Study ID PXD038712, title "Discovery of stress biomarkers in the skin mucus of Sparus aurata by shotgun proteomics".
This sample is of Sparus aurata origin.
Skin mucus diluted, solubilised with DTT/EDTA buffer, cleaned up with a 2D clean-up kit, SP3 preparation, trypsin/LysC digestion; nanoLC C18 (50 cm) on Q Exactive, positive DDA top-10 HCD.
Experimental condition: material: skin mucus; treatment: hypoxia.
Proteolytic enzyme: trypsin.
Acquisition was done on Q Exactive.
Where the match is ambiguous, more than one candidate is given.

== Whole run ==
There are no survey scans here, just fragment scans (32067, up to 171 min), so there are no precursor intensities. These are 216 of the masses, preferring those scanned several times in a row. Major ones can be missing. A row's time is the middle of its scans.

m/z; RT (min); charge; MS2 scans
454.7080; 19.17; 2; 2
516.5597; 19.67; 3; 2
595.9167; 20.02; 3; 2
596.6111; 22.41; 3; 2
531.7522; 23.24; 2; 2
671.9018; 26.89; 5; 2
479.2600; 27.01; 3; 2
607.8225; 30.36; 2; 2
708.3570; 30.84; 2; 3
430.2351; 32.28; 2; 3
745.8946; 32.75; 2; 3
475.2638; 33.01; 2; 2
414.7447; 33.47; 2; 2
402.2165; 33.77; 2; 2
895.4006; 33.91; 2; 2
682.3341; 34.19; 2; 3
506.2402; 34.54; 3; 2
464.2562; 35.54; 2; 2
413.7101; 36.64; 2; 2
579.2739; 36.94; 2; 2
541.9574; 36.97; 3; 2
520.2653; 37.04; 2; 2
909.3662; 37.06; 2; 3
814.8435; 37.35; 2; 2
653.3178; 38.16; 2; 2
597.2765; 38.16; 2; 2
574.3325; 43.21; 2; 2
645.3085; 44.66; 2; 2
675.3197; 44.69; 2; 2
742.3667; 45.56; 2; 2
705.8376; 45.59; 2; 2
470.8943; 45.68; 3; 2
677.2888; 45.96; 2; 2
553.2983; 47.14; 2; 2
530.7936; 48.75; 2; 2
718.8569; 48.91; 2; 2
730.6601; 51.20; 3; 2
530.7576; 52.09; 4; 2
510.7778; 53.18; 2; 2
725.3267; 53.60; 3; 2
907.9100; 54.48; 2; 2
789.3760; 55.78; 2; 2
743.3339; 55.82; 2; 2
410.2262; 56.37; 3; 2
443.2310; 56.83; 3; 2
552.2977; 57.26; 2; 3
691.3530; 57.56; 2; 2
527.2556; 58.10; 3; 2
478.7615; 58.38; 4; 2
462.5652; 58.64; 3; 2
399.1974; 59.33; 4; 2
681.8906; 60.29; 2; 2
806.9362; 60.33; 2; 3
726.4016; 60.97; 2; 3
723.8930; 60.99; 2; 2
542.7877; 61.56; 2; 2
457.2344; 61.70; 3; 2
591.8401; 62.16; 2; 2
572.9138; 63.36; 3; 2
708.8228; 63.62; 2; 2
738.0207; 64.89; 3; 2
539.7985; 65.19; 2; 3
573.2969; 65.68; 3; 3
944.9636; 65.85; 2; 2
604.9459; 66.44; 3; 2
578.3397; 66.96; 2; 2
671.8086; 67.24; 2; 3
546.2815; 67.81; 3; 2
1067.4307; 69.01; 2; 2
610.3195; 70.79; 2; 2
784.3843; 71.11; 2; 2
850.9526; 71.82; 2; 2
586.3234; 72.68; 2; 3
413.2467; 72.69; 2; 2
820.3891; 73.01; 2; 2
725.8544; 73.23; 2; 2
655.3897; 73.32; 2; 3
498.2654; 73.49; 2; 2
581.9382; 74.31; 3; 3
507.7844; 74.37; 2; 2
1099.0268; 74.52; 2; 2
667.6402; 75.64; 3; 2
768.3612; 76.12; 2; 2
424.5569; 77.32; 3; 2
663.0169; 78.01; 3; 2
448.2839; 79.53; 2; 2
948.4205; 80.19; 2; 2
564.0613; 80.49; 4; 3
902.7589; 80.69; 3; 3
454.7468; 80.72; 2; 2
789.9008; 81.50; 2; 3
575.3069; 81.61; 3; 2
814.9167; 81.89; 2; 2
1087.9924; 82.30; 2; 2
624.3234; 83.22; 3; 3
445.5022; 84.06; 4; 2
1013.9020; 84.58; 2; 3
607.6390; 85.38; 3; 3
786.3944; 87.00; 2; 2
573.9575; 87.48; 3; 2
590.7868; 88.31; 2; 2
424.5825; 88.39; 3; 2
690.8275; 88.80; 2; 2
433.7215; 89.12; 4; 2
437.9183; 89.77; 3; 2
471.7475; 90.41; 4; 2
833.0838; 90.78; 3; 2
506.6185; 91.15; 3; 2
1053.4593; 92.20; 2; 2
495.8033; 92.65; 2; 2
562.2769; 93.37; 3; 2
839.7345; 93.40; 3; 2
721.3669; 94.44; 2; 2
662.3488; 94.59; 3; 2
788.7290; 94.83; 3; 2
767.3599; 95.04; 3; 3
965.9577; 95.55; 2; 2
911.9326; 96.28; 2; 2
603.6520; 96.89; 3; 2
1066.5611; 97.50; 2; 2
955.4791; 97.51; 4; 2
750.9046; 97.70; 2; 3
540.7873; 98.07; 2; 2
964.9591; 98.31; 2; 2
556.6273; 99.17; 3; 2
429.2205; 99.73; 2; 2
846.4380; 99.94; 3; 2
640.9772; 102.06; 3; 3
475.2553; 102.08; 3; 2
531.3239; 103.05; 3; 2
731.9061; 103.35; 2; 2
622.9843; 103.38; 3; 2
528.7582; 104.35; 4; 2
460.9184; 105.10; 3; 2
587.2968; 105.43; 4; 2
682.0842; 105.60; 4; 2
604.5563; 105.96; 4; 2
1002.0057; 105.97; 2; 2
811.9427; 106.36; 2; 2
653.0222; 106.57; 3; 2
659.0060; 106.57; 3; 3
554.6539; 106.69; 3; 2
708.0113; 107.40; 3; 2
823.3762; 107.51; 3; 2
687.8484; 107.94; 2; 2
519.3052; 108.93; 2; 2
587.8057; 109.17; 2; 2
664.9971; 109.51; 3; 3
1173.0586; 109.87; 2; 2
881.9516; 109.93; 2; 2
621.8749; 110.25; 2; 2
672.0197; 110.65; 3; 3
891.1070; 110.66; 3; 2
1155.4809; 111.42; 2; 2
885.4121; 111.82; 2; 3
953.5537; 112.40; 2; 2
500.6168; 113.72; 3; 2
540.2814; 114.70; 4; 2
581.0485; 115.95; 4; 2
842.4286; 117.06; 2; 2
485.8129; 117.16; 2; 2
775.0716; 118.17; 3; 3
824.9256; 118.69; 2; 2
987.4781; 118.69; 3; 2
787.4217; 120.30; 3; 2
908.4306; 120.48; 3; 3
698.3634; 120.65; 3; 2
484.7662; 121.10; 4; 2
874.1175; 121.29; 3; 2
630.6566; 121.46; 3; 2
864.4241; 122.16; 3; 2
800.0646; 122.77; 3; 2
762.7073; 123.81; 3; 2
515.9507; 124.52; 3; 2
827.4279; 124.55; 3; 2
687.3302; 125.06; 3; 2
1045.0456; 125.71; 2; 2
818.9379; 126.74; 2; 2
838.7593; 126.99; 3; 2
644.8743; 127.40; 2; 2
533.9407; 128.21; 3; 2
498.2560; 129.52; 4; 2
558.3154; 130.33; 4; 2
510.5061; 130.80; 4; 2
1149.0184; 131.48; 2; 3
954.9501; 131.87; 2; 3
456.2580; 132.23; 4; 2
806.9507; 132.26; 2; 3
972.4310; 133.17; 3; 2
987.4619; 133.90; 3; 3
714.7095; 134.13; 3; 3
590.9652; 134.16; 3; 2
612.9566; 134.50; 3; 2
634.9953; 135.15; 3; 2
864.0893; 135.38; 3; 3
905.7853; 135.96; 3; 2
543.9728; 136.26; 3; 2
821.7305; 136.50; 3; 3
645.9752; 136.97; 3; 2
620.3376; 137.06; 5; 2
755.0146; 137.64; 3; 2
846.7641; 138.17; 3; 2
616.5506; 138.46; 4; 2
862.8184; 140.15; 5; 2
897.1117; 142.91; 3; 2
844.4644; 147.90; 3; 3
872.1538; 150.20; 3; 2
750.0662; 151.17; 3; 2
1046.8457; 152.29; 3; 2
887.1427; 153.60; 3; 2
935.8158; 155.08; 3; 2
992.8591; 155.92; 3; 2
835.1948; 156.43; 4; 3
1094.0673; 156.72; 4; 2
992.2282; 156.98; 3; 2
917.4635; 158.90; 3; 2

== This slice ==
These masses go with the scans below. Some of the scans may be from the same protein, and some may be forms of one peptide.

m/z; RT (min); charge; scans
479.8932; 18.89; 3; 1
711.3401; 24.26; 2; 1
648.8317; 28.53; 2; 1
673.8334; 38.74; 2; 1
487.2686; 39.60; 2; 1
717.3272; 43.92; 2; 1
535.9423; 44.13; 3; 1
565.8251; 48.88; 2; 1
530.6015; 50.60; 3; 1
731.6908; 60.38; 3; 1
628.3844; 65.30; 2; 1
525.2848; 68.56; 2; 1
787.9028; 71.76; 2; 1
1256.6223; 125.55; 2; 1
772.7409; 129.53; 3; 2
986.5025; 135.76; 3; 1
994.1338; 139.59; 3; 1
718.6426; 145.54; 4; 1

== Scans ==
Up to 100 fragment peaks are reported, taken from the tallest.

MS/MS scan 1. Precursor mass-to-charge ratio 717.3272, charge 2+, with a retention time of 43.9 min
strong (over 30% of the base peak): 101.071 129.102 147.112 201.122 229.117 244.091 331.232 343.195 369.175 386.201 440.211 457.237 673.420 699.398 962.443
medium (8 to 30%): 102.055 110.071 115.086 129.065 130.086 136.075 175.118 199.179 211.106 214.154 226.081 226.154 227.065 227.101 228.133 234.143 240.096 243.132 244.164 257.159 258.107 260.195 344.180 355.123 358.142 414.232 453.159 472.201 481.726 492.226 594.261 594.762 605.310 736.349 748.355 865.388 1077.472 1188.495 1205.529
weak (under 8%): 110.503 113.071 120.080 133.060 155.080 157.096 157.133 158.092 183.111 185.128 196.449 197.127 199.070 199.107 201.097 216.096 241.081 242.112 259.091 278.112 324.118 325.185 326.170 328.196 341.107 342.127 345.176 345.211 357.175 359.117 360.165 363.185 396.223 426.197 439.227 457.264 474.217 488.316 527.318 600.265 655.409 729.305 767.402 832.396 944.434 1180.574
Peak identities:
- 147.11: y1
- 234.14: y2
- 363.19: y3
- 492.23: y4
- 605.31: y5
- 736.35: y6
- 865.39: y7
- 962.44: y8
- 481.73: y8^2+
- 1077.47: y9
- 1205.53: y10
- 229.12: b2
- 357.18: b3
- 472.20: b4
- 129.10: y1-H2O
- 130.09: y1-NH3
- 345.18: y3-H2O
- 474.22: y4-H2O
- 360.17: y6-NH3^2+
- 944.43: y8-H2O
- 1188.50: y10-NH3
- 594.26: y10-H2O^2+
- 211.11: b2-H2O
- 201.12: a2
- 324.12: int DPE-H2O
- 342.13: int DPE
- 358.14: int PEM
- 600.27: int PEMLE
- 729.31: int PEMLEE
- 101.07: immonium Q
- 102.06: immonium E
- 594.76: y10-H2O^2+ 13C
Proposed sequence: VEQDPEMLEESK
Match probability: 0.99
Source protein: Envoplakin-like (LOC115575925, A0A671U1Y1)

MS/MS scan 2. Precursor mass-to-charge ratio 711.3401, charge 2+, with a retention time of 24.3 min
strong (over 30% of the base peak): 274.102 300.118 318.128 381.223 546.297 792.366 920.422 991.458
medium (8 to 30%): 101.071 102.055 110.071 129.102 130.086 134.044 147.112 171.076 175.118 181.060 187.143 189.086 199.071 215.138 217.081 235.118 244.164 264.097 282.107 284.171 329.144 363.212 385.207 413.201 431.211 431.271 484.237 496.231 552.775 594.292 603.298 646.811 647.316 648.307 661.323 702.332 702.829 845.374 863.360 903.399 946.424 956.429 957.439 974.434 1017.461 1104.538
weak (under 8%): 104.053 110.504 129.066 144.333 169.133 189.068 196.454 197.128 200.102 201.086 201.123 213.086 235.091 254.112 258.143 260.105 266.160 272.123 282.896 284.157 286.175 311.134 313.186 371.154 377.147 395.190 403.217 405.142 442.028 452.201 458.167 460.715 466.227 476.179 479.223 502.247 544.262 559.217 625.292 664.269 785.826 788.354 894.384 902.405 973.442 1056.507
Peak identities:
- 147.11: y1
- 431.27: y3
- 546.30: y4
- 661.32: y5
- 792.37: y6
- 920.42: y7
- 460.72: y7^2+
- 991.46: y8
- 496.23: y8^2+
- 1104.54: y9
- 552.78: y9^2+
- 603.30: y10^2+
- 646.81: y11^2+
- 217.08: b2
- 318.13: b3
- 431.21: b4
- 502.25: b5
- 129.10: y1-H2O
- 130.09: y1-NH3
- 258.14: y2-NH3
- 902.41: y7-H2O
- 903.40: y7-NH3
- 452.20: y7-NH3^2+
- 973.44: y8-H2O
- 974.43: y8-NH3
- 544.26: y9-NH3^2+
- 594.29: y10-H2O^2+
- 199.07: b2-H2O
- 300.12: b3-H2O
- 413.20: b4-H2O
- 484.24: b5-H2O
- 102.06: a1
- 189.09: a2
- 403.22: a4
- 702.33: precursor-H2O^2+
- 187.14: int TL-CO
- 197.13: int TL-H2O
- 200.10: int AQ
- 215.14: int TL
- 260.11: int QM
- 286.18: int TLA
- 313.19: int LAQ
- 101.07: immonium Q
- 104.05: immonium M
- 647.32: y11^2+ 13C
- 702.83: precursor-H2O^2+ 13C
Proposed sequence: ESTLAQMDDRQK
Match probability: 0.99
Source protein: Envoplakin-like (LOC115575925, A0A671U1Y1)
Likely co-fragmented peptide: TDGMATGYEDPHK, charge 2, m/z 711.30; its peaks: b3 274.10, y2 284.17, y3 381.22, b4 405.14, b5 476.18, y5 625.29, y6 788.35, y7 845.37, y8 946.42, y9 1017.46

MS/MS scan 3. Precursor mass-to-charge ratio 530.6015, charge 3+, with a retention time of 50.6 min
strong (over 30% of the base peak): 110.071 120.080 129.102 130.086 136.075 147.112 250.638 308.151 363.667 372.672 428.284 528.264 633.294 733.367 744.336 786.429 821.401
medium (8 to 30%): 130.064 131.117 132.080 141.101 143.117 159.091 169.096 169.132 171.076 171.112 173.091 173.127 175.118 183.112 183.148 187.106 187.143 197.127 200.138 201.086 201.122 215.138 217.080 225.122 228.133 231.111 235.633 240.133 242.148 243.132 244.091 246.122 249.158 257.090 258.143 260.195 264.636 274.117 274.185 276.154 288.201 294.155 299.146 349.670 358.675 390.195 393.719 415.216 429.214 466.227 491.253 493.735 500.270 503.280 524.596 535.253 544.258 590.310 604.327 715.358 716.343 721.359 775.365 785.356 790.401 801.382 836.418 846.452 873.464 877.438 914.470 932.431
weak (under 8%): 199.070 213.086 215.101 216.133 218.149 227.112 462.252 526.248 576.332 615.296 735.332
Peak identities:
- 147.11: y1
- 276.15: y2
- 390.20: y3
- 503.28: y4
- 604.33: y5
- 733.37: y6
- 846.45: y7
- 528.26: b4
- 264.64: b4^2+
- 615.30: b5
- 308.15: b5^2+
- 744.34: b6
- 372.67: b6^2+
- 429.21: b7^2+
- 493.74: b8^2+
- 544.26: b9^2+
- 129.10: y1-H2O
- 130.09: y1-NH3
- 258.14: y2-H2O
- 294.16: y5-NH3^2+
- 715.36: y6-H2O
- 716.34: y6-NH3
- 358.68: y6-NH3^2+
- 415.22: y7-NH3^2+
- 227.11: b2-NH3
- 299.15: b5-H2O^2+
- 363.67: b6-H2O^2+
- 535.25: b9-H2O^2+
- 500.27: a4
- 524.60: precursor-H2O^3+
- 187.14: int TL-CO
- 197.13: int TL-H2O
- 199.07: int SE-H2O
- 200.14: int LN-CO
- 215.14: int TL
- 217.08: int SE
- 225.12: int EI-H2O
- 228.13: int LN
- 243.13: int EI
- 244.09: int NE
- 110.07: immonium H
- 120.08: immonium F
Proposed sequence: SRFHSEIETLNEK
Match probability: 0.99
Source protein: Envoplakin-like (LOC115575925, A0A671U1Y1)

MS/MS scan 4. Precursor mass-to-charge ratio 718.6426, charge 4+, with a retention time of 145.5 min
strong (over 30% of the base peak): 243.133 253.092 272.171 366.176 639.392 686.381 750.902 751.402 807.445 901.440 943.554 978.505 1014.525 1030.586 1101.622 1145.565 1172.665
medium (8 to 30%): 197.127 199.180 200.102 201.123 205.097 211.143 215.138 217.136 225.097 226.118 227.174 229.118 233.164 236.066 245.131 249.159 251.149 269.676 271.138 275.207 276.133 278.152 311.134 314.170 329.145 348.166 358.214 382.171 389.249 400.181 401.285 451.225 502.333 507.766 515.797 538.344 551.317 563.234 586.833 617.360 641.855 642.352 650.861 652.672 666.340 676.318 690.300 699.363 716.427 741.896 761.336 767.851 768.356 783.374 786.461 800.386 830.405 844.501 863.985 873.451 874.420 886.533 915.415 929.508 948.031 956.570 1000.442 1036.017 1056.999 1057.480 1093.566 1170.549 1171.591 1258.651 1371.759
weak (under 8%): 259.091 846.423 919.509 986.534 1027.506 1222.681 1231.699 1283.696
Peak identities:
- 275.21: y2
- 389.25: y3
- 502.33: y4
- 617.36: y5
- 716.43: y6
- 886.53: y8
- 943.55: y9
- 1030.59: y10
- 515.80: y10^2+
- 1101.62: y11
- 551.32: y11^2+
- 1172.67: y12
- 586.83: y12^2+
- 650.86: y13^2+
- 807.45: y16^2+
- 863.99: y17^2+
- 929.51: y18^2+
- 699.36: b6
- 830.41: b7
- 901.44: b8
- 451.23: b8^2+
- 1014.53: b9
- 507.77: b9^2+
- 1145.57: b10
- 1258.65: b11
- 1283.70: y13-NH3
- 641.86: y13-H2O^2+
- 642.35: y13-NH3^2+
- 873.45: a8
- 986.53: a9
- 199.18: int LI-CO
- 200.10: int AQ
- 201.12: int ID-CO
- 215.14: int LE-CO
- 217.14: int LM-CO
- 227.17: int LI
- 229.12: int ID
- 243.13: int LE
- 245.13: int LM
- 271.14: int AQA
- 311.13: int EAQ-H2O
- 314.17: int LEA
- 329.15: int EAQ
- 358.21: int LML
- 400.18: int EAQA
Proposed sequence: KLIDNDMALMLLEAQAASGGIVDLNKK
Match probability: 0.90
Source protein: Envoplakin-like (LOC115575925, A0A671U1Y1)

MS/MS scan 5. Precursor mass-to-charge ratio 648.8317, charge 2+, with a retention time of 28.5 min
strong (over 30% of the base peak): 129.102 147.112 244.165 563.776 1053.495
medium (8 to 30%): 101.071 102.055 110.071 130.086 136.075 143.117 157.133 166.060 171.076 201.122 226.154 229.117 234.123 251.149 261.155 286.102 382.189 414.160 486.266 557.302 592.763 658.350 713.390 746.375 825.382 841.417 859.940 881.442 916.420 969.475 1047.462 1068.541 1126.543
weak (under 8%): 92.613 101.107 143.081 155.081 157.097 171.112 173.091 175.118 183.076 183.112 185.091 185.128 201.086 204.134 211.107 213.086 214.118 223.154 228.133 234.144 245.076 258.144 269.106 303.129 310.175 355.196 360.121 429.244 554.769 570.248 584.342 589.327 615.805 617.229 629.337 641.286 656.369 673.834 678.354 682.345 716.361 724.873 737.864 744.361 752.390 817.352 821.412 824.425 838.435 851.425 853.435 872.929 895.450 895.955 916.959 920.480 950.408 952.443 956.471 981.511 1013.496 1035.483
Peak identities:
- 147.11: y1
- 244.17: y2
- 678.35: y5
- 841.42: y6
- 969.48: y7
- 1068.54: y8
- 229.12: b2
- 1053.50: b8
- 129.10: y1-H2O
- 130.09: y1-NH3
- 226.15: y2-H2O
- 952.44: y7-NH3
- 211.11: b2-H2O
- 310.18: b3-H2O
- 1035.48: b8-H2O
- 102.06: a1
- 201.12: a2
- 101.07: immonium Q
- 101.11: immonium K
- 136.08: immonium Y
Proposed sequence: EVVQYYRDPK
Match probability: 0.99
Source protein: Envoplakin-like (LOC115575925, A0A671U1Y1)

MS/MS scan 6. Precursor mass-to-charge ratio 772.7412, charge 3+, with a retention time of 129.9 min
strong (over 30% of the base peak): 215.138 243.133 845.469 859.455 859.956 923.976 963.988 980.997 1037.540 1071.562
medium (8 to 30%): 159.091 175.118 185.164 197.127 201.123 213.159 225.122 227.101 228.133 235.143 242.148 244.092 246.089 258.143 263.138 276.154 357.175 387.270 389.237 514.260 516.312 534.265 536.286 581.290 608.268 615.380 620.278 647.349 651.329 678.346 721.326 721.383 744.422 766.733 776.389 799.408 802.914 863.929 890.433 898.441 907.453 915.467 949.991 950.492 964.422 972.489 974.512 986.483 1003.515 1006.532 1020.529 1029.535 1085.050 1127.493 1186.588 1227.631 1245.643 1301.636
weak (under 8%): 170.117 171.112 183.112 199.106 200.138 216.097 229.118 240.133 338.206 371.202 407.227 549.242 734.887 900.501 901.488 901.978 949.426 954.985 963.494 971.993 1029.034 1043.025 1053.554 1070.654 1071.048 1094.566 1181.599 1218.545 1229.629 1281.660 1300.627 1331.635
Peak identities:
- 175.12: y1
- 387.27: y3
- 516.31: y4
- 615.38: y5
- 744.42: y6
- 845.47: y7
- 974.51: y8
- 1071.56: y9
- 536.29: y9^2+
- 1186.59: y10
- 721.38: y12^2+
- 802.91: y13^2+
- 859.46: y14^2+
- 923.98: y15^2+
- 981.00: y16^2+
- 1037.54: y17^2+
- 243.13: b2
- 1245.64: b10
- 1053.55: y9-H2O
- 915.47: y15-NH3^2+
- 971.99: y16-H2O^2+
- 972.49: y16-NH3^2+
- 1029.03: y17-NH3^2+
- 225.12: b2-H2O
- 338.21: b3-H2O
- 581.29: b5-H2O
- 1227.63: b10-H2O
- 215.14: a2
- 766.73: precursor-H2O^3+
- 185.16: int LV-CO
- 199.11: int PE-CO
- 200.14: int IN-CO
- 201.12: int EV-CO
- 213.16: int LV
- 216.10: int NE-CO
- 227.10: int PE
- 228.13: int IN
- 229.12: int EV
- 244.09: int NE
- 357.18: int INE
- 371.20: int RVD
- 534.27: int YRVD
- 859.96: y14^2+ 13C
- 1029.54: y17-NH3^2+ 13C
Proposed sequence: EIINELYRVDPETEVELVR
Match probability: 0.99
Source protein: Envoplakin-like (LOC115575925, A0A671U1Y1)

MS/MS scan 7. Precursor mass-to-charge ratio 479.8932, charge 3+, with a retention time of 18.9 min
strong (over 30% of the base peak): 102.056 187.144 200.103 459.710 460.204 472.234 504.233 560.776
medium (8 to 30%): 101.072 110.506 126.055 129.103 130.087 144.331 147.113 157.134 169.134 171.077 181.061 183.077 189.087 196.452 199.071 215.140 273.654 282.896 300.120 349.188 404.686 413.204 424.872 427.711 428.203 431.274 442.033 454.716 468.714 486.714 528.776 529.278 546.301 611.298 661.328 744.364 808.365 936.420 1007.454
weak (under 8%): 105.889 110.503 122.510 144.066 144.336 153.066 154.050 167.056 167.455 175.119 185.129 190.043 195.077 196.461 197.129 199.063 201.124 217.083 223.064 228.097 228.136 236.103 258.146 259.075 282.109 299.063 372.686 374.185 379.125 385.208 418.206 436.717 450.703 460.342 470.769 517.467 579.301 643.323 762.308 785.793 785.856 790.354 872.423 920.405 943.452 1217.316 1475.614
Relative to scan 2, the neutral mass is about 15.99 Da heavier. Recurring here: scan 2's b2, y1, y3, y4 and y5. Shifted by that mass, divided by the ion's charge: scan 2's y6 to 808.37, y7 to 936.42, y7^2+ to 468.71, y8 to 1007.45, y8^2+ to 504.23.
Peak identities:
- 147.11: y1
- 431.27: y3
- 546.30: y4
- 273.65: y4^2+
- 661.33: y5
- 808.37: y6
- 404.69: y6^2+
- 936.42: y7
- 468.71: y7^2+
- 1007.45: y8
- 504.23: y8^2+
- 560.78: y9^2+
- 374.19: y9^3+
- 611.30: y10^2+
- 217.08: b2
- 129.10: y1-H2O
- 130.09: y1-NH3
- 258.15: y2-NH3
- 529.28: y4-NH3
- 643.32: y5-H2O
- 744.36: y6-CH4SO
- 790.35: y6-H2O
- 372.69: y6-CH4SO^2+
- 872.42: y7-CH4SO
- 436.72: y7-CH4SO^2+
- 459.71: y7-H2O^2+
- 460.20: y7-NH3^2+
- 472.23: y8-CH4SO^2+
- 528.78: y9-CH4SO^2+
- 579.30: y10-CH4SO^2+
- 199.07: b2-H2O
- 300.12: b3-H2O
- 413.20: b4-H2O
- 102.06: a1
- 189.09: a2
- 157.13: int LA-CO
- 185.13: int LA
- 187.14: int TL-CO
- 197.13: int TL-H2O
- 200.10: int AQ
- 215.14: int TL
- 101.07: immonium Q
Proposed sequence: ESTLAQM(ox)DDRQK
Match probability: 0.99
Source protein: Envoplakin-like (LOC115575925, A0A671U1Y1)

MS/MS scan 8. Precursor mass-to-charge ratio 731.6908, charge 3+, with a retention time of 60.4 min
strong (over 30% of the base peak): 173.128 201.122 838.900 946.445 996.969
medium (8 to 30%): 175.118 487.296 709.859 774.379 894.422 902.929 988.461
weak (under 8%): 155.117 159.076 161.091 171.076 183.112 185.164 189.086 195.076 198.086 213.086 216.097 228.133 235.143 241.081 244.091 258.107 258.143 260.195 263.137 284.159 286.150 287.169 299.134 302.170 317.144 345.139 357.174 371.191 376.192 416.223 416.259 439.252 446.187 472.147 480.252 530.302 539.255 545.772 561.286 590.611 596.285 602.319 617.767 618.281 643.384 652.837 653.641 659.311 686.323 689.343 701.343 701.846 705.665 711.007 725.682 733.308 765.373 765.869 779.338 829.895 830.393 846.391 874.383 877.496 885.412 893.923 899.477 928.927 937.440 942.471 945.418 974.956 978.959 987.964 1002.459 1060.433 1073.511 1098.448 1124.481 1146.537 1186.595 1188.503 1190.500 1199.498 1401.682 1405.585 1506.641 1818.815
Peak identities:
- 175.12: y1
- 416.26: y3
- 487.30: y4
- 602.32: y5
- 480.25: y8^2+
- 545.77: y9^2+
- 652.84: y11^2+
- 709.86: y12^2+
- 774.38: y13^2+
- 838.90: y14^2+
- 902.93: y15^2+
- 946.45: y16^2+
- 996.97: y17^2+
- 201.12: b2
- 302.17: b3
- 286.15: y2-NH3
- 942.47: y8-NH3
- 1073.51: y9-NH3
- 1186.60: y10-NH3
- 1401.68: y12-NH3
- 701.34: y12-NH3^2+
- 765.37: y13-H2O^2+
- 765.87: y13-NH3^2+
- 829.90: y14-H2O^2+
- 830.39: y14-NH3^2+
- 893.92: y15-H2O^2+
- 894.42: y15-NH3^2+
- 987.96: y17-H2O^2+
- 988.46: y17-NH3^2+
- 183.11: b2-H2O
- 284.16: b3-H2O
- 371.19: b4-H2O
- 173.13: a2
- 725.68: precursor-H2O^3+
- 161.09: int TS-CO
- 171.08: int TS-H2O
- 189.09: int TS
- 244.09: int EN
- 258.11: int QE
- 299.13: int TSQ-H2O
- 317.14: int TSQ
- 345.14: int SQE
- 446.19: int TSQE
- 701.85: y12-NH3^2+ 13C
Proposed sequence: TVTSQEENTLMSNRDALQR
Match probability: 0.99
Source protein: Envoplakin-like (LOC115575925, A0A671U1Y1)
Likely co-fragmented peptide: GTGVSC(cam)PIGAGKDEL, charge 2, m/z 730.86; its peaks: b2 159.08, b3 216.10, y5 561.29, y7 689.34, y9 899.48, y11 1146.54

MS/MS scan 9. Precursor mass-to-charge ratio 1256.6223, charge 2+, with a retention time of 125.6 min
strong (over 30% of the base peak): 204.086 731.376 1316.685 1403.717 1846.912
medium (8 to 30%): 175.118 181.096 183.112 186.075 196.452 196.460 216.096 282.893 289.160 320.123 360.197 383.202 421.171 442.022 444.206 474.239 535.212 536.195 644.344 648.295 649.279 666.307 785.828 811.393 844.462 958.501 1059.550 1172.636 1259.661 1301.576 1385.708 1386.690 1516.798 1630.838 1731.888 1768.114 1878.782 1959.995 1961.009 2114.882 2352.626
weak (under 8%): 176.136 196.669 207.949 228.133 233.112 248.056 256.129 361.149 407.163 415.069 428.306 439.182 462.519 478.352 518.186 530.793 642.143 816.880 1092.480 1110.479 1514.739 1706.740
Peak identities:
- 175.12: y1
- 289.16: y2
- 360.20: y3
- 474.24: y4
- 644.34: y6
- 731.38: y7
- 844.46: y8
- 958.50: y9
- 1059.55: y10
- 1172.64: y11
- 1259.66: y12
- 1316.69: y13
- 1403.72: y14
- 1516.80: y15
- 1630.84: y16
- 1731.89: y17
- 1846.91: y18
- 1960.00: y19
- 439.18: b4
- 666.31: b6
- 1385.71: y14-H2O
- 1386.69: y14-NH3
- 320.12: b3-H2O
- 421.17: b4-H2O
- 535.21: b5-H2O
- 536.20: b5-NH3
- 648.30: b6-H2O
- 649.28: b6-NH3
- 1092.48: b10-NH3
- 216.10: int TN
- 228.13: int NL
- 444.21: int TNLD
- 1961.01: y19 13C
Proposed sequence: SSYTNLDTNLSGSLTNLSGLNANR
Match probability: 0.99
Source protein: Envoplakin-like (LOC115575925, A0A671U1Y1)

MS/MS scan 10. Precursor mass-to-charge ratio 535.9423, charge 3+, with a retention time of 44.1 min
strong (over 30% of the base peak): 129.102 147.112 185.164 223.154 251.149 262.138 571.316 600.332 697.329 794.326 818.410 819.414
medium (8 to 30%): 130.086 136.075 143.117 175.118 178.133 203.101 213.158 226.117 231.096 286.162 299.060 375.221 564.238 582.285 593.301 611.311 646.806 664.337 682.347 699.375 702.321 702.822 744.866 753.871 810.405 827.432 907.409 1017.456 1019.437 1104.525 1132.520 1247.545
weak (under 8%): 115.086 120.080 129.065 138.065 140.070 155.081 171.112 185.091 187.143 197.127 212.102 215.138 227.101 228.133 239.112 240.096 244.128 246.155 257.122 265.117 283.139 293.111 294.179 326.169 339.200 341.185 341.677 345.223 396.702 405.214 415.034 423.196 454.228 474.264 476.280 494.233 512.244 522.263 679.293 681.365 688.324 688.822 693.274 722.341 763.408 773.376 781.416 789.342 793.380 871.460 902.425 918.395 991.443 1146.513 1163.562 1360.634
Peak identities:
- 147.11: y1
- 262.14: y2
- 375.22: y3
- 600.33: y5
- 871.46: y7
- 1163.56: y9
- 582.29: y9^2+
- 646.81: y10^2+
- 697.33: y11^2+
- 753.87: y12^2+
- 213.16: b2
- 129.10: y1-H2O
- 130.09: y1-NH3
- 244.13: y2-H2O
- 688.32: y11-H2O^2+
- 688.82: y11-NH3^2+
- 744.87: y12-H2O^2+
- 185.16: a2
- 339.20: int PQL
- 454.23: int DPQL
- 564.24: int YERD
- 136.08: immonium Y
Proposed sequence: VLTEYERDPQLDK
Match probability: 0.99
Source protein: Envoplakin-like (LOC115575925, A0A671U1Y1)

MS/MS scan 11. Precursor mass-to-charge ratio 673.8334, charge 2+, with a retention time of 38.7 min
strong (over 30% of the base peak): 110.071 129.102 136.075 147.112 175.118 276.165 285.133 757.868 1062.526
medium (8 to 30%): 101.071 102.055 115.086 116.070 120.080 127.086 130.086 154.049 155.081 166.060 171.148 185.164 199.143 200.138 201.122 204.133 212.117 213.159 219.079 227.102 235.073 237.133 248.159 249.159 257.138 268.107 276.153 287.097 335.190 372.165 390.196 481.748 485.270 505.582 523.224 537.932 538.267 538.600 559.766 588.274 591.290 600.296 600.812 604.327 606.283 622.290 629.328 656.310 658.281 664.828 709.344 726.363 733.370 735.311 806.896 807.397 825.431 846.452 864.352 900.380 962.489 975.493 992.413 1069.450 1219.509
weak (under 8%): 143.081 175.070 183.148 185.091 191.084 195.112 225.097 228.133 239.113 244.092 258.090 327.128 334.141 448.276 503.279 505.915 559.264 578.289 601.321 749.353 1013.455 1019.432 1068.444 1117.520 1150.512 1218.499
Compared with scan 3, the neutral mass is about 243.13 Da lighter. Shared peaks include scan 3's y1, y2, y3, y4, y5, y6 and y7. Shifted by that mass: scan 3's b4 to 285.13 (b2 here), b5 to 372.17 (b3 here).
Peak identities:
- 147.11: y1
- 276.15: y2
- 390.20: y3
- 503.28: y4
- 604.33: y5
- 733.37: y6
- 846.45: y7
- 975.49: y8
- 1062.53: y9
- 600.30: y10^2+
- 285.13: b2
- 372.17: b3
- 129.10: y1-H2O
- 130.09: y1-NH3
- 485.27: y4-H2O
- 591.29: y10-H2O^2+
- 257.14: a2
- 664.83: precursor-H2O^2+
- 102.06: immonium E
- 110.07: immonium H
- 120.08: immonium F
Proposed sequence: FHSEIETLNEK
Match probability: 0.99
Source protein: Envoplakin-like (LOC115575925, A0A671U1Y1)

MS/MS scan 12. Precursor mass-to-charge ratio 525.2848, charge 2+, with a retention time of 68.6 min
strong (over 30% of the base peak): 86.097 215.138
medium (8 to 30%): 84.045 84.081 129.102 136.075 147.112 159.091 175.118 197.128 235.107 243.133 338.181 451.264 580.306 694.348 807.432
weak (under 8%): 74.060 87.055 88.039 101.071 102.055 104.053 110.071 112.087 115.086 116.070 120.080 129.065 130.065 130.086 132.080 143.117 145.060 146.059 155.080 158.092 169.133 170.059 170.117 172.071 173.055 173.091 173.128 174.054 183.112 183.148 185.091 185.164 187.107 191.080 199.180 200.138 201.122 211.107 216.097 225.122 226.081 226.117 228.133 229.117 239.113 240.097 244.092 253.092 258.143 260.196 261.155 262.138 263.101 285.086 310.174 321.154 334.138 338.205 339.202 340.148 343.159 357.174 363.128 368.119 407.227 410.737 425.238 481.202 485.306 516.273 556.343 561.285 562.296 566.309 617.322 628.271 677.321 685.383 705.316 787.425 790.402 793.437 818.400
Peak identities:
- 175.12: y1
- 338.18: y2
- 451.26: y3
- 580.31: y4
- 694.35: y5
- 807.43: y6
- 243.13: b2
- 158.09: y1-NH3
- 321.15: y2-NH3
- 562.30: y4-H2O
- 677.32: y5-NH3
- 790.40: y6-NH3
- 225.12: b2-H2O
- 338.21: b3-H2O
- 102.06: a1
- 215.14: a2
- 516.27: precursor-H2O^2+
- 200.14: int IN-CO
- 216.10: int NE-CO
- 226.08: int NE-H2O
- 228.13: int IN
- 244.09: int NE
- 357.17: int INE
- 84.05: immonium E-H2O
- 86.10: immonium L/I
- 87.06: immonium N
- 112.09: immonium R-NH3
- 136.08: immonium Y
Proposed sequence: EIINELYR
Match probability: 0.50
Also possible: EIINEIYR (prob. 0.50)
These differ only by I and L, which have the same mass.
Source protein: Envoplakin-like (LOC115575925, A0A671U1Y1)

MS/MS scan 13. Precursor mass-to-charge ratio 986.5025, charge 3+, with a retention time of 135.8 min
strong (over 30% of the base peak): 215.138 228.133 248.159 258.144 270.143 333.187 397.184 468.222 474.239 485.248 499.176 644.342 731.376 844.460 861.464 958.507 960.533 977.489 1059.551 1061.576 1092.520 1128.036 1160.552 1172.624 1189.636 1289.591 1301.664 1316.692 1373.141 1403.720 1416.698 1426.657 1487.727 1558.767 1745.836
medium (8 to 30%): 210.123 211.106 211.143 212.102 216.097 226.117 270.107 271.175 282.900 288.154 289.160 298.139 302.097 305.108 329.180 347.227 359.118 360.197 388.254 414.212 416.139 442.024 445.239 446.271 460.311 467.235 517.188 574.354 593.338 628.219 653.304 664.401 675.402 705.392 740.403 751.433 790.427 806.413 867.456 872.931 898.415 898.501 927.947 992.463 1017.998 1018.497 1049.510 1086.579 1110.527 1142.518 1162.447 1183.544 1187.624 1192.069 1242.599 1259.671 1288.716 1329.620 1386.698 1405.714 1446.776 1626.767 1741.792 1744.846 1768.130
Peak identities:
- 289.16: y2
- 360.20: y3
- 474.24: y4
- 644.34: y6
- 731.38: y7
- 844.46: y8
- 958.51: y9
- 1059.55: y10
- 1172.62: y11
- 1259.67: y12
- 1316.69: y13
- 1403.72: y14
- 288.15: b3
- 1386.70: y14-NH3
- 270.14: b3-H2O
- 1092.52: b10-NH3
- 258.14: int LSG
- 329.18: int TNL
Proposed sequence: SSLRSSYTNLDTNLSGSLTNLSGLNANR with an M+2 precursor
Match probability: 0.80
Also possible: SSLRSSYTN(deam)LDTNLSGSLTNLSGLNANR with an M+1 precursor (prob. 0.05)
A deamidated peptide is hard to tell from a heavier isotope of the unmodified one.
Source protein: Envoplakin-like (LOC115575925, A0A671U1Y1)

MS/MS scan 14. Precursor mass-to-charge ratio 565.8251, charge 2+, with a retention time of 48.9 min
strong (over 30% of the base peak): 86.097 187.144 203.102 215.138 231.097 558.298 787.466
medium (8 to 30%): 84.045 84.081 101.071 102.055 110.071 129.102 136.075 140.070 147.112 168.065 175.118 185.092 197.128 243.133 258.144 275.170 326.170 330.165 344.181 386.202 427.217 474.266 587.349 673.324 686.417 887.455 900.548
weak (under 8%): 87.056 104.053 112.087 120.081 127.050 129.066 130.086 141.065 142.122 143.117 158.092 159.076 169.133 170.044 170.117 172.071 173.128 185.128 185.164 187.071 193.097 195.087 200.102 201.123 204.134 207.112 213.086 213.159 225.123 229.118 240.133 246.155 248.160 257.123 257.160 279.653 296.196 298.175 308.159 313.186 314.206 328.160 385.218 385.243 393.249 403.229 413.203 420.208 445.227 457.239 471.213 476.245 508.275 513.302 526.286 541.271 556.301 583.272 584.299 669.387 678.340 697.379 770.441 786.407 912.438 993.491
Peak identities:
- 147.11: y1
- 275.17: y2
- 403.23: y3
- 474.27: y4
- 587.35: y5
- 686.42: y6
- 787.47: y7
- 900.55: y8
- 231.10: b2
- 344.18: b3
- 445.23: b4
- 129.10: y1-H2O
- 130.09: y1-NH3
- 257.16: y2-H2O
- 258.14: y2-NH3
- 385.22: y3-H2O
- 386.20: y3-NH3
- 457.24: y4-NH3
- 669.39: y6-NH3
- 770.44: y7-NH3
- 213.09: b2-H2O
- 326.17: b3-H2O
- 427.22: b4-H2O
- 526.29: b5-H2O
- 203.10: a2
- 173.13: int TV-CO
- 185.13: int LA
- 185.16: int VL-CO
- 187.14: int IT-CO
- 197.13: int IT-H2O
- 200.10: int AQ
- 201.12: int TV
- 213.16: int VL
- 215.14: int IT
- 225.12: int EI-H2O
- 243.13: int EI
- 257.12: int QQ
- 296.20: int ITV-H2O
- 313.19: int LAQ
- 314.21: int ITV
- 328.16: int AQQ
- 385.24: int TVLA
- 84.05: immonium E-H2O
- 84.08: immonium K-NH3
- 86.10: immonium L/I
- 101.07: immonium Q
- 102.06: immonium E
Proposed sequence: TEITVLAQQK
Match probability: 0.50
Also possible: TELTVLAQQK (prob. 0.50)
These differ only by I and L, which have the same mass.
Source protein: Envoplakin-like (LOC115575925, A0A671U1Y1)

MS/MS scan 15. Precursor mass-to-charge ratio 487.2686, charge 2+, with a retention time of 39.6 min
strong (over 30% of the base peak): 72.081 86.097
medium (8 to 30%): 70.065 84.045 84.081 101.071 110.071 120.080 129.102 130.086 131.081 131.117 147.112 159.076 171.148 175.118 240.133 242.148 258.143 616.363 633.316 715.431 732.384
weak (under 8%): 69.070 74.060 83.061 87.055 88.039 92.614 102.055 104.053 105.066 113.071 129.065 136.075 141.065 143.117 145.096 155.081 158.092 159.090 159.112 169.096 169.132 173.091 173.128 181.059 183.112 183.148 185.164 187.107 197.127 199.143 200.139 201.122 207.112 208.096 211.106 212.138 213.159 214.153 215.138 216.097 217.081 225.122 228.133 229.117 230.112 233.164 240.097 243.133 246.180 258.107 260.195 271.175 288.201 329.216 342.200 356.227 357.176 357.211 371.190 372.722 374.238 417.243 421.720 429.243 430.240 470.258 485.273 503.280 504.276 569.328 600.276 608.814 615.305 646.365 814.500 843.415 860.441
Peak identities:
- 175.12: y1
- 288.20: y2
- 417.24: y3
- 504.28: y4
- 633.32: y5
- 732.38: y6
- 860.44: y7
- 242.15: b2
- 470.26: b4
- 158.09: y1-NH3
- 271.18: y2-NH3
- 615.31: y5-H2O
- 843.42: y7-NH3
- 421.72: y7-H2O^2+
- 225.12: b2-NH3
- 214.15: a2
- 200.14: int QV-CO
- 201.12: int VE-CO
- 211.11: int VE-H2O
- 215.14: int EL-CO
- 217.08: int ES
- 228.13: int QV
- 229.12: int VE
- 243.13: int EL
- 357.18: int QVE
- 72.08: immonium V
- 84.05: immonium E-H2O
- 86.10: immonium L/I
- 101.07: immonium Q
- 102.06: immonium E
Proposed sequence: IQVESELR
Match probability: 0.99
Source protein: Envoplakin-like (LOC115575925, A0A671U1Y1)

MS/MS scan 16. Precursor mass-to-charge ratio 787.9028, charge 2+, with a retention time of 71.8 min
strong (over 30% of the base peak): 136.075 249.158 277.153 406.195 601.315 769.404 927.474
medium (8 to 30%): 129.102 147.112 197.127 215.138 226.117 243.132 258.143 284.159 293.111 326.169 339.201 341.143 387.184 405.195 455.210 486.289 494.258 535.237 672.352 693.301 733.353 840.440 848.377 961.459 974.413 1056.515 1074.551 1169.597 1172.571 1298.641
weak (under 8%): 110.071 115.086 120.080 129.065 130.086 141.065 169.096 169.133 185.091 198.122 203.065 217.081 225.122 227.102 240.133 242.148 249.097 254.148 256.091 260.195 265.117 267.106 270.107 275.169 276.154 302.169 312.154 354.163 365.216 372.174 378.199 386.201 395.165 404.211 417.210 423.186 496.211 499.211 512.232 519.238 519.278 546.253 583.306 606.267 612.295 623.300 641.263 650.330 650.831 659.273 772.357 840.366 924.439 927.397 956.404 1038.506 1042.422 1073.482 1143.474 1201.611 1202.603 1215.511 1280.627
Peak identities:
- 147.11: y1
- 276.15: y2
- 405.20: y3
- 601.32: y5
- 672.35: y6
- 769.40: y7
- 840.44: y8
- 927.47: y9
- 1056.52: y10
- 1169.60: y11
- 1298.64: y12
- 277.15: b2
- 406.20: b3
- 519.28: b4
- 129.10: y1-H2O
- 130.09: y1-NH3
- 258.14: y2-H2O
- 387.18: y3-H2O
- 583.31: y5-H2O
- 1038.51: y10-H2O
- 1280.63: y12-H2O
- 249.16: a2
- 378.20: a3
- 169.10: int AP
- 169.13: int PV-CO
- 197.13: int PV
- 215.14: int EL-CO
- 217.08: int ES
- 225.12: int EL-H2O
- 240.13: int APA
- 243.13: int EL
- 265.12: int YE-CO
- 293.11: int YE
- 326.17: int PVE
- 354.16: int ELE-H2O
- 365.22: int PAPV
- 372.17: int ELE
- 455.21: int PVEE
- 494.26: int PAPVE
- 535.24: int YELE
- 623.30: int PAPVEE
- 136.08: immonium Y
Proposed sequence: IYELESAPAPVEEK
Match probability: 0.99
Source protein: Envoplakin-like (LOC115575925, A0A671U1Y1)

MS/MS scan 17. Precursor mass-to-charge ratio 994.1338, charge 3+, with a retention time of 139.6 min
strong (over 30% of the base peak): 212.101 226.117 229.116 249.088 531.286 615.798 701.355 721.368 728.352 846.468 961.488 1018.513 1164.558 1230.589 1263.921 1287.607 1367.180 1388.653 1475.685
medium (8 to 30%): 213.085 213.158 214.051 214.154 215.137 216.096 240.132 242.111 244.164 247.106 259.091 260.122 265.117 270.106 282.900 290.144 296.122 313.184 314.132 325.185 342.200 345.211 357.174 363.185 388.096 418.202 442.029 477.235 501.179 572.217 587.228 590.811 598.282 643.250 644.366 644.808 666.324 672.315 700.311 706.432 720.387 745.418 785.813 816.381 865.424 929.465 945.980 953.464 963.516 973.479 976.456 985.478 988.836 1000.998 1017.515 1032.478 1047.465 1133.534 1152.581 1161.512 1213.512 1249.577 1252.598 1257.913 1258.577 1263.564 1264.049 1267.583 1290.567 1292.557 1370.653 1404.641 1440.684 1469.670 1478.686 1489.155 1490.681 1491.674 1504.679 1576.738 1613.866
Peak identities:
- 290.14: y2
- 418.20: y3
- 531.29: y4
- 644.37: y5
- 745.42: y6
- 846.47: y7
- 961.49: y8
- 1018.51: y9
- 1133.53: y10
- 1230.59: y11
- 615.80: y11^2+
- 1287.61: y12
- 1388.65: y13
- 1475.69: y14
- 1576.74: y15
- 1032.48: b8
- 1161.51: b9
- 1290.57: b10
- 1504.68: b12
- 1370.65: y13-H2O
- 270.11: int GPD
- 357.17: int LQD
- 587.23: int PDGDTT
Proposed sequence: LSKLEC(cam)DWEEITSTGPDGDTTILQDR with an M+1 precursor
Match probability: 0.99
Source protein: Envoplakin-like (LOC115575925, A0A671U1Y1)

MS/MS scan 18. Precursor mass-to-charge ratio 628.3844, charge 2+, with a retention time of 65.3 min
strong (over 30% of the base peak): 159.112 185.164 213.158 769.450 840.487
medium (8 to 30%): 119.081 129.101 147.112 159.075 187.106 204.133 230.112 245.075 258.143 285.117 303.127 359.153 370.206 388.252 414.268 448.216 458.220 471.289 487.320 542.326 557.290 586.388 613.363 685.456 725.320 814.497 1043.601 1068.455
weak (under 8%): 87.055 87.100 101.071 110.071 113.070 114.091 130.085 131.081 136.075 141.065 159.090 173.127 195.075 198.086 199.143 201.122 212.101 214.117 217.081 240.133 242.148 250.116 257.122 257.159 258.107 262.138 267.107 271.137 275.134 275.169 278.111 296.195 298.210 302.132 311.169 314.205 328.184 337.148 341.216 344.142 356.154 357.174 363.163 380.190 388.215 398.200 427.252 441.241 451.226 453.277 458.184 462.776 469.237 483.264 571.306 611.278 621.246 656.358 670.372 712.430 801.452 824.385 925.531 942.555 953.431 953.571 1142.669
Peak identities:
- 147.11: y1
- 275.17: y2
- 388.25: y3
- 487.32: y4
- 586.39: y5
- 685.46: y6
- 814.50: y7
- 942.56: y8
- 1043.60: y9
- 1142.67: y10
- 213.16: b2
- 314.21: b3
- 571.31: b5
- 670.37: b6
- 129.10: y1-H2O
- 130.09: y1-NH3
- 257.16: y2-H2O
- 258.14: y2-NH3
- 925.53: y8-NH3
- 462.78: y8-H2O^2+
- 296.20: b3-H2O
- 185.16: a2
- 298.21: int VVV
- 328.18: int EVV
- 341.22: int VLQ
- 357.17: int QEV
- 359.15: int TQE
- 427.25: int EVVV
- 458.22: int VTQE
- 101.07: immonium Q
Proposed sequence: IVTQEVVVLQK
Match probability: 0.99
Source protein: Envoplakin-like (LOC115575925, A0A671U1Y1)
Likely co-fragmented peptide: GTGSIAGVAAGPLGK, charge 2, m/z 628.35; its peaks: b2 159.08, y2 204.13, b4 303.13, y4 414.27, y5 471.29, y6 542.33, y7 613.36, y8 712.43, y9 769.45, y10 840.49, y11 953.57

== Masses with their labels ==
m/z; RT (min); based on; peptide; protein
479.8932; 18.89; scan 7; ESTLAQM(ox)DDRQK; Envoplakin-like (A0A671U1Y1)
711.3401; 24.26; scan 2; ESTLAQMDDRQK; Envoplakin-like (A0A671U1Y1)
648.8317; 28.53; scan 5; EVVQYYRDPK; Envoplakin-like (A0A671U1Y1)
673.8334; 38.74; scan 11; FHSEIETLNEK; Envoplakin-like (A0A671U1Y1)
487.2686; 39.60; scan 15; IQVESELR; Envoplakin-like (A0A671U1Y1)
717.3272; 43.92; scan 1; VEQDPEMLEESK; Envoplakin-like (A0A671U1Y1)
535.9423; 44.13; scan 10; VLTEYERDPQLDK; Envoplakin-like (A0A671U1Y1)
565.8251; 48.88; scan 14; TEITVLAQQK (I or L uncertain); Envoplakin-like (A0A671U1Y1)
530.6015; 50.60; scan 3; SRFHSEIETLNEK; Envoplakin-like (A0A671U1Y1)
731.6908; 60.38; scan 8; TVTSQEENTLMSNRDALQR; Envoplakin-like (A0A671U1Y1)
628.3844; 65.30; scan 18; IVTQEVVVLQK; Envoplakin-like (A0A671U1Y1)
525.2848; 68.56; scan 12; EIINELYR (I or L uncertain); Envoplakin-like (A0A671U1Y1)
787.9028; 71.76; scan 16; IYELESAPAPVEEK; Envoplakin-like (A0A671U1Y1)
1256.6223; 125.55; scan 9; SSYTNLDTNLSGSLTNLSGLNANR; Envoplakin-like (A0A671U1Y1)
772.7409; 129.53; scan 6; EIINELYRVDPETEVELVR; Envoplakin-like (A0A671U1Y1)
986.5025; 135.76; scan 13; SSLRSSYTNLDTNLSGSLTNLSGLNANR with an M+2 precursor (uncertain); Envoplakin-like (A0A671U1Y1)
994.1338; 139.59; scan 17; LSKLEC(cam)DWEEITSTGPDGDTTILQDR with an M+1 precursor; Envoplakin-like (A0A671U1Y1)
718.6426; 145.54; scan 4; KLIDNDMALMLLEAQAASGGIVDLNKK; Envoplakin-like (A0A671U1Y1)

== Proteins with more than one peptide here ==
- Scans 1, 2, 3, 4, 5, 6, 7, 8, 9, 10, 11, 12, 13, 14, 15, 16, 17 and 18: 17 peptides of Envoplakin-like (LOC115575925, A0A671U1Y1). These scans cover residues 941-950, 970-982, 1001-1013, 1041-1050, 1125-1136, 1177-1195, 1353-1363, 1403-1414, 1416-1423, 1429-1442, 1555-1573, 1698-1723, 1803-1830 and 1869-1895 of its 2057 residues.